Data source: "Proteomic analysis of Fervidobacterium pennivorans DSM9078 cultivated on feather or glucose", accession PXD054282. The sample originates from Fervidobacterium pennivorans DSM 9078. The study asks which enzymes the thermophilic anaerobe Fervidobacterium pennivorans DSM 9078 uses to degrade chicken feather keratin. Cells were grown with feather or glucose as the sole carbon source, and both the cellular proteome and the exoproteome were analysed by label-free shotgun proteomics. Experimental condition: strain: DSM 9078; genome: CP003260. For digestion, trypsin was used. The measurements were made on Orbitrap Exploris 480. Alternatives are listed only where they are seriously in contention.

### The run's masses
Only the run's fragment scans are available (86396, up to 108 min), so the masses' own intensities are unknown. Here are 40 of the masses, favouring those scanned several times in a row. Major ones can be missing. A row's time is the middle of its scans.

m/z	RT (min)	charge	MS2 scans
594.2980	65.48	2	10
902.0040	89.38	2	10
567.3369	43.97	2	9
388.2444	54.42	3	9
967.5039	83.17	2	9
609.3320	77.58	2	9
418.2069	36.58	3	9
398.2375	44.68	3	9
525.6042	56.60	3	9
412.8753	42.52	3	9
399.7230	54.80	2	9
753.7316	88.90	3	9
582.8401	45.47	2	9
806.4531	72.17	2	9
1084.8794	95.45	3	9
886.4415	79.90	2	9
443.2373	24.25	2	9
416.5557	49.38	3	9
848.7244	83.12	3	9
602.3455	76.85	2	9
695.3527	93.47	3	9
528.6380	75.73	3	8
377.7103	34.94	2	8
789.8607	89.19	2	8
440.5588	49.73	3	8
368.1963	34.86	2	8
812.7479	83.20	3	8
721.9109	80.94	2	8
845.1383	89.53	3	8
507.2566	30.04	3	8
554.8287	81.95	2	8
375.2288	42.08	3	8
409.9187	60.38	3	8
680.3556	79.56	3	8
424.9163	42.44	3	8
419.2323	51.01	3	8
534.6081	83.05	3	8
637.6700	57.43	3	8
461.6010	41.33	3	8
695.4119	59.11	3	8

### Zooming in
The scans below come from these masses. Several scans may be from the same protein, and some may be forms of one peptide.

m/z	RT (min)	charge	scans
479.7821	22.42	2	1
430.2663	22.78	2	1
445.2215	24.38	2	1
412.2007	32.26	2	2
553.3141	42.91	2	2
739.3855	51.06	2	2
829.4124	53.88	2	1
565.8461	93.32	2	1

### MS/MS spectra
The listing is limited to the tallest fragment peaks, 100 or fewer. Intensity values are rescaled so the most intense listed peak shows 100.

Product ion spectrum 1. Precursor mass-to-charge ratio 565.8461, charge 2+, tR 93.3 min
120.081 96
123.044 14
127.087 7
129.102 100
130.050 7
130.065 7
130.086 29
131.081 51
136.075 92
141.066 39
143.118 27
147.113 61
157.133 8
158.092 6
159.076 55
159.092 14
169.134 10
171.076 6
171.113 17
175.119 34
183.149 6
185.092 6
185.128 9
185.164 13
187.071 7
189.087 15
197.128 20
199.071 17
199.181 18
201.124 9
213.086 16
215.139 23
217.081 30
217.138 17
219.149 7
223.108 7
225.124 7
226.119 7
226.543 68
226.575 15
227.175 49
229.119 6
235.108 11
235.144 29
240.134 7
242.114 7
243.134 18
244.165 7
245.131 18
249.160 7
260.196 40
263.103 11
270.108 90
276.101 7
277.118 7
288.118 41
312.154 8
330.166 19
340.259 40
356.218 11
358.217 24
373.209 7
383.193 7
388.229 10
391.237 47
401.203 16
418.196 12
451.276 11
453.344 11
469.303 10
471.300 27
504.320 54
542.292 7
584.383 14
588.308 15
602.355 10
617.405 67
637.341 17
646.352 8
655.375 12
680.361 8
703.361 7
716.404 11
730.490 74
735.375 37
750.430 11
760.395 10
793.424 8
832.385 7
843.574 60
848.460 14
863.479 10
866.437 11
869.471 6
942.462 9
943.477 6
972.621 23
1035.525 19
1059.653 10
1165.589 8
Ranked matches:
1. ASELLLLMIK: firm
Fragment ions: 147.113 y1, 260.196 y2, 391.237 y3, 504.320 y4, 617.405 y5, 730.490 y6, 843.574 y7, 972.621 y8, 1059.653 y9, 159.076 b2, 288.118 b3, 401.203 b4, 129.102 y1-H2O, 130.086 y1-NH3, 141.066 b2-H2O, 270.108 b3-H2O, 383.193 b4-H2O, 131.081 a2, 373.209 a4, 312.154 internal SEL-H2O, 330.166 internal SEL, 340.259 internal LLL, 356.218 internal ELL, 358.217 internal LLM, 453.344 internal LLLL, 469.303 internal ELLL, 471.300 internal LLLM

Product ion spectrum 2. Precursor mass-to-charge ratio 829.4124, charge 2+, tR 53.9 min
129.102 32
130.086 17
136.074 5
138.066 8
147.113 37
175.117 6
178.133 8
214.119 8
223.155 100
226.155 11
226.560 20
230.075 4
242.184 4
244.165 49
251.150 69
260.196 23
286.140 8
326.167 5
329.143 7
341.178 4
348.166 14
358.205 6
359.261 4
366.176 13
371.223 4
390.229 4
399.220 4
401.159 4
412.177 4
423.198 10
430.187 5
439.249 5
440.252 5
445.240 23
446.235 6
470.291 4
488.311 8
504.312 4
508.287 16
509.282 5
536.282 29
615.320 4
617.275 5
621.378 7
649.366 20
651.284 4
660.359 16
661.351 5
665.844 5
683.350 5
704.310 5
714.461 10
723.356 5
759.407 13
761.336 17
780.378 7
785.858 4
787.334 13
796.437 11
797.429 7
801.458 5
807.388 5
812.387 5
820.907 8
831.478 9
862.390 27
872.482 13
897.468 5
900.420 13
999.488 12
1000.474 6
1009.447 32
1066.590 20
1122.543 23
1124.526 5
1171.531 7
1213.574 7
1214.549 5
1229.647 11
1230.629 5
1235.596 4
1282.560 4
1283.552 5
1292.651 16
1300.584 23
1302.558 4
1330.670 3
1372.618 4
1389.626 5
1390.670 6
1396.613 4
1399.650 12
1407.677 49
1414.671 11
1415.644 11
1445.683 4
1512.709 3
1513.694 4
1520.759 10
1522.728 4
Ranked matches:
1. HIDGLLFTGSGDSNPK: firm
Fragment ions: 147.113 y1, 244.165 y2, 358.205 y3, 445.240 y4, 761.336 y8, 862.390 y9, 1009.447 y10, 1122.543 y11, 1292.651 y13, 1407.677 y14, 1520.759 y15, 251.150 b2, 366.176 b3, 423.198 b4, 536.282 b5, 649.366 b6, 796.437 b7, 1213.574 b12, 1414.671 b14, 129.102 y1-H2O, 130.086 y1-NH3, 226.155 y2-H2O, 341.178 y3-NH3, 348.166 b3-H2O, 223.155 a2, 508.287 a5, 820.907 prec-NH3^2, 286.140 internal IDG

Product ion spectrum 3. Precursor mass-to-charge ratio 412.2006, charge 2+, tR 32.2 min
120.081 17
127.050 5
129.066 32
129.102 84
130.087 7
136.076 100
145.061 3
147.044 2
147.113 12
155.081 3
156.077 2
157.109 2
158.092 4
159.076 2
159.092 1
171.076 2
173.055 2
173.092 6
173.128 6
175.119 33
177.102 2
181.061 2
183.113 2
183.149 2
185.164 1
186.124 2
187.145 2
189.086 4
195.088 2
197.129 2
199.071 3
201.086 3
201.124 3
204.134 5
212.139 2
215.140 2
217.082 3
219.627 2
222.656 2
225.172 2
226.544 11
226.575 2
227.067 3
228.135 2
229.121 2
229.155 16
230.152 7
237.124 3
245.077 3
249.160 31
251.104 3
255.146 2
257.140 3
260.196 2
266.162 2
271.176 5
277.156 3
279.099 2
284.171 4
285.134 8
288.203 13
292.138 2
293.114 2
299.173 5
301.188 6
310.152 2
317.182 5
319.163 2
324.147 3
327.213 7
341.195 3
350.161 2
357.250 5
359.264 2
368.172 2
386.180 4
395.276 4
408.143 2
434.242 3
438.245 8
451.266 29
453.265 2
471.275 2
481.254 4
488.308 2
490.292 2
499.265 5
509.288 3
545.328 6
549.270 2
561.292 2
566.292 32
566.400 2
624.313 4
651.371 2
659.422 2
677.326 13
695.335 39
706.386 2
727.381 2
Ranked matches:
1. GAEDYLR: firm
Fragment ions: 175.119 y1, 288.203 y2, 451.266 y3, 566.292 y4, 695.335 y5, 129.066 b2, 157.109 y1-H2O, 158.092 y1-NH3, 271.176 y2-NH3, 434.242 y3-NH3, 549.270 y4-NH3, 677.326 y5-H2O, 173.092 internal AE-CO, 201.086 internal AE, 217.082 internal ED-CO, 227.067 internal ED-H2O, 245.077 internal ED, 249.160 internal YL-CO, 251.104 internal DY-CO, 277.156 internal YL, 279.099 internal DY, 408.143 internal EDY, 136.076 immonium Y

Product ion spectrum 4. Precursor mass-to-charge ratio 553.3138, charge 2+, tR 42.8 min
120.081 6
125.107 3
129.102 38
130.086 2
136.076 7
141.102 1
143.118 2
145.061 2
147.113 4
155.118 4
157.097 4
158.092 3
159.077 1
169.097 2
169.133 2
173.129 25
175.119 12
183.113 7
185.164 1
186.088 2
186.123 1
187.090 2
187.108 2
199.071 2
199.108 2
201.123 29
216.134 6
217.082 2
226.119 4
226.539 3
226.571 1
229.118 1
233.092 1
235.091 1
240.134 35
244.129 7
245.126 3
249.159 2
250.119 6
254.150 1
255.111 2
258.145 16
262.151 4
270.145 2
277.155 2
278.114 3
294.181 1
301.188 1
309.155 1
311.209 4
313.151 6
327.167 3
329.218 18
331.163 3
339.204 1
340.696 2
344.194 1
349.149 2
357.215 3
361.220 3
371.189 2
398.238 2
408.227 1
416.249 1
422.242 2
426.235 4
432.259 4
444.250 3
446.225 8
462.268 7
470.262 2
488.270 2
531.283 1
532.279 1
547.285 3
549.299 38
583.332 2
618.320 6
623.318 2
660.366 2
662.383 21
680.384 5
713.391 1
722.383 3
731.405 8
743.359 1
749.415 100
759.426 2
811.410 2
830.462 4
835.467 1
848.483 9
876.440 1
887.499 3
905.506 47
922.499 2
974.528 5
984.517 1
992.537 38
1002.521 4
Ranked matches:
1. LSGVSISTVSR: firm
Fragment ions: 175.119 y1, 262.151 y2, 361.220 y3, 462.268 y4, 549.299 y5, 662.383 y6, 749.415 y7, 848.483 y8, 905.506 y9, 992.537 y10, 201.123 b2, 258.145 b3, 357.215 b4, 444.250 b5, 158.092 y1-NH3, 245.126 y2-NH3, 344.194 y3-NH3, 731.405 y7-H2O, 887.499 y9-H2O, 974.528 y10-H2O, 183.113 b2-H2O, 240.134 b3-H2O, 339.204 b4-H2O, 426.235 b5-H2O, 173.129 a2, 329.218 a4, 416.249 a5, 129.102 internal GV-CO, 145.061 internal SG, 157.097 internal GV, 169.097 internal VS-H2O, 187.108 internal VS, 226.119 internal SGV-H2O, 244.129 internal SGV, 331.163 internal SGVS

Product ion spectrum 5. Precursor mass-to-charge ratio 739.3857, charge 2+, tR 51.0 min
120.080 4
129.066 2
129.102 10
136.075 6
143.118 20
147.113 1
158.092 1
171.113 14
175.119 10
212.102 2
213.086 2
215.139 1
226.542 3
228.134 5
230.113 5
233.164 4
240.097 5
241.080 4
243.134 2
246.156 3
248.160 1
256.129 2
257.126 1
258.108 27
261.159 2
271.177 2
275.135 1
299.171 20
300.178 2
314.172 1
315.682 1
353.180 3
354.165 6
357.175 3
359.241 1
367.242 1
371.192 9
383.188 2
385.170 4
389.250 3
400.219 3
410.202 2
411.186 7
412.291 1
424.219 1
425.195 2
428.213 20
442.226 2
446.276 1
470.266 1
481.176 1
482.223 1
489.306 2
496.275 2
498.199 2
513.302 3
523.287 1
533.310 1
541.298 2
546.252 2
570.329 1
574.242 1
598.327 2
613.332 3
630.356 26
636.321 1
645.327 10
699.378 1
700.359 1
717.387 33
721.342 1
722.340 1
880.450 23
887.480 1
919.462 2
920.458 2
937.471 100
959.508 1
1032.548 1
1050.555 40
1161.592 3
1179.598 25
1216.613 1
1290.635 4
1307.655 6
Ranked matches:
1. AVQELGYSPSSIAR: firm
Fragment ions: 175.119 y1, 246.156 y2, 359.241 y3, 446.276 y4, 630.356 y6, 717.387 y7, 880.450 y8, 937.471 y9, 1050.555 y10, 1179.598 y11, 1307.655 y12, 171.113 b2, 299.171 b3, 428.213 b4, 541.298 b5, 158.092 y1-NH3, 613.332 y6-NH3, 699.378 y7-H2O, 700.359 y7-NH3, 919.462 y9-H2O, 1032.548 y10-H2O, 1161.592 y11-H2O, 1290.635 y12-NH3, 645.327 y12-H2O^2, 410.202 b4-H2O, 411.186 b4-NH3, 523.287 b5-H2O, 143.118 a2, 271.177 a3, 400.219 a4, 513.302 a5, 215.139 internal EL-CO, 228.134 internal VQ, 230.113 internal QE-CO, 240.097 internal QE-H2O, 243.134 internal EL, 258.108 internal QE, 353.180 internal QEL-H2O, 357.175 internal VQE, 371.192 internal QEL, 136.075 immonium Y, 920.458 y9-H2O+i

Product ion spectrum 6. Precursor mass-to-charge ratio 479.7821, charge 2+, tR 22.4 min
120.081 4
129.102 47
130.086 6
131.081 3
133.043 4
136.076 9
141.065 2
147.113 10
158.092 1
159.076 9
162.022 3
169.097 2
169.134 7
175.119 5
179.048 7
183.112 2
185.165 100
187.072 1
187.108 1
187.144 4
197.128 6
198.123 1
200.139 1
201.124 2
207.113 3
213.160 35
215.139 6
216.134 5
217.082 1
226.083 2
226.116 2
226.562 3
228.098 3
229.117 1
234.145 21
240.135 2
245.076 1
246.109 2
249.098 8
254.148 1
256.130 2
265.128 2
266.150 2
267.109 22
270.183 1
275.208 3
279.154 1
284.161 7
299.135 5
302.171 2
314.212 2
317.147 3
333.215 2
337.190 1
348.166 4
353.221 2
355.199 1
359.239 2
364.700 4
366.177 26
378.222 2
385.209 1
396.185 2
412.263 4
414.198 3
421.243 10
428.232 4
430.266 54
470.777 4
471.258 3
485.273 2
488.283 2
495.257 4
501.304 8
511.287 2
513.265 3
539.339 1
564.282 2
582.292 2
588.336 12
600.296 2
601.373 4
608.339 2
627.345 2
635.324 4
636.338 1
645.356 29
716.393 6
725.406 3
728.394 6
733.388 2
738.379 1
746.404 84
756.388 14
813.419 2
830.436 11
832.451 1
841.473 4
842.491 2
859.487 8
Ranked matches:
1. VLTGSAPVSK: firm
Fragment ions: 147.113 y1, 234.145 y2, 333.215 y3, 430.266 y4, 501.304 y5, 588.336 y6, 645.356 y7, 746.404 y8, 859.487 y9, 213.160 b2, 129.102 y1-H2O, 130.086 y1-NH3, 216.134 y2-H2O, 627.345 y7-H2O, 728.394 y8-H2O, 364.700 y8-H2O^2, 841.473 y9-H2O, 421.243 y9-H2O^2, 353.221 b4-H2O, 511.287 b6-H2O, 608.339 b7-H2O, 185.165 a2, 470.777 prec-H2O^2, 131.081 internal TG-CO, 141.065 internal TG-H2O, 159.076 internal TG, 169.097 internal AP, 169.134 internal PV-CO, 187.108 internal VS, 187.144 internal LT-CO, 197.128 internal PV, 215.139 internal LT, 228.098 internal TGS-H2O, 246.109 internal TGS, 256.130 internal SAP, 266.150 internal PVS-H2O, 284.161 internal PVS, 317.147 internal TGSA, 355.199 internal SAPV

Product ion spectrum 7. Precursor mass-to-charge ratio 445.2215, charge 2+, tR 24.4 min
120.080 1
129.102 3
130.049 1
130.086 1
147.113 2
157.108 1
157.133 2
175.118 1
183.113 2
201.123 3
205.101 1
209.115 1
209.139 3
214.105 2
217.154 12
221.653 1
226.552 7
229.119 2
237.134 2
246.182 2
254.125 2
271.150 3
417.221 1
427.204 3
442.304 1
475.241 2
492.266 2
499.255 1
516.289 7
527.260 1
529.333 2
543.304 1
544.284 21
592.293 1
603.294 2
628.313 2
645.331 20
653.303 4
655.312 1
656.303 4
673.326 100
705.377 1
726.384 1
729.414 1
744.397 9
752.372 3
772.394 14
Ranked matches:
1. HVAFMER: speculative
Fragment ions: 175.118 y1, 653.303 y5, 752.372 y6, 237.134 b2, 157.108 y1-H2O, 209.139 a2, 120.080 immonium F
Probable co-eluting peptide: NRFGQAESPVVK, charge 3, m/z 444.57; its peaks: 147.113 y1, 246.182 y2, 271.150 b2, 442.304 y4, 475.241 b4, 529.333 y5, 729.414 y7

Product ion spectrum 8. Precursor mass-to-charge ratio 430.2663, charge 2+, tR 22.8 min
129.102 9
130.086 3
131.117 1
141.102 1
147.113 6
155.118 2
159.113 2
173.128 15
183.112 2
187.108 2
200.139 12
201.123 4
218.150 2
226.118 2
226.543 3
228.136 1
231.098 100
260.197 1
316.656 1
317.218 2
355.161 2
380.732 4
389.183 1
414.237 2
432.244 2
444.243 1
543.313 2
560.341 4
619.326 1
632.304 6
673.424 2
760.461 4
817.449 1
Ranked matches:
1. VSIKDVAK: firm
Fragment ions: 147.113 y1, 218.150 y2, 317.218 y3, 432.244 y4, 560.341 y5, 673.424 y6, 760.461 y7, 380.732 y7^2, 187.108 b2, 543.313 b5, 129.102 y1-H2O, 130.086 y1-NH3, 200.139 y2-H2O, 201.123 y2-NH3, 414.237 y4-H2O, 159.113 a2

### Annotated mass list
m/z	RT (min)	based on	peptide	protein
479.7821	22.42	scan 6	VLTGSAPVSK	Transcriptional regulator (H9U9W3)
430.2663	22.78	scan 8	VSIKDVAK	Transcriptional regulator (H9U9W3)
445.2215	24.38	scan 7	HVAFMER (only a guess)	Transcriptional regulator (H9U9W3), if the peptide is right
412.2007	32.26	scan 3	GAEDYLR	Transcriptional regulator (H9U9W3)
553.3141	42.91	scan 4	LSGVSISTVSR	Transcriptional regulator (H9U9W3)
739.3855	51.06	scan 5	AVQELGYSPSSIAR	Transcriptional regulator (H9U9W3)
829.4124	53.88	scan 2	HIDGLLFTGSGDSNPK	Transcriptional regulator (H9U9W3)
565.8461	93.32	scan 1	ASELLLLMIK	Transcriptional regulator (H9U9W3)

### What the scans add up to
- Scans 1, 2, 3, 4, 5, 6 and 8: 7 peptides of Transcriptional regulator (Ferpe_0153, H9U9W3). These scans cover residues 4-32, 41-54, 82-88, 117-132 and 297-306 of its 332 residues. Scan 7 may belong here too.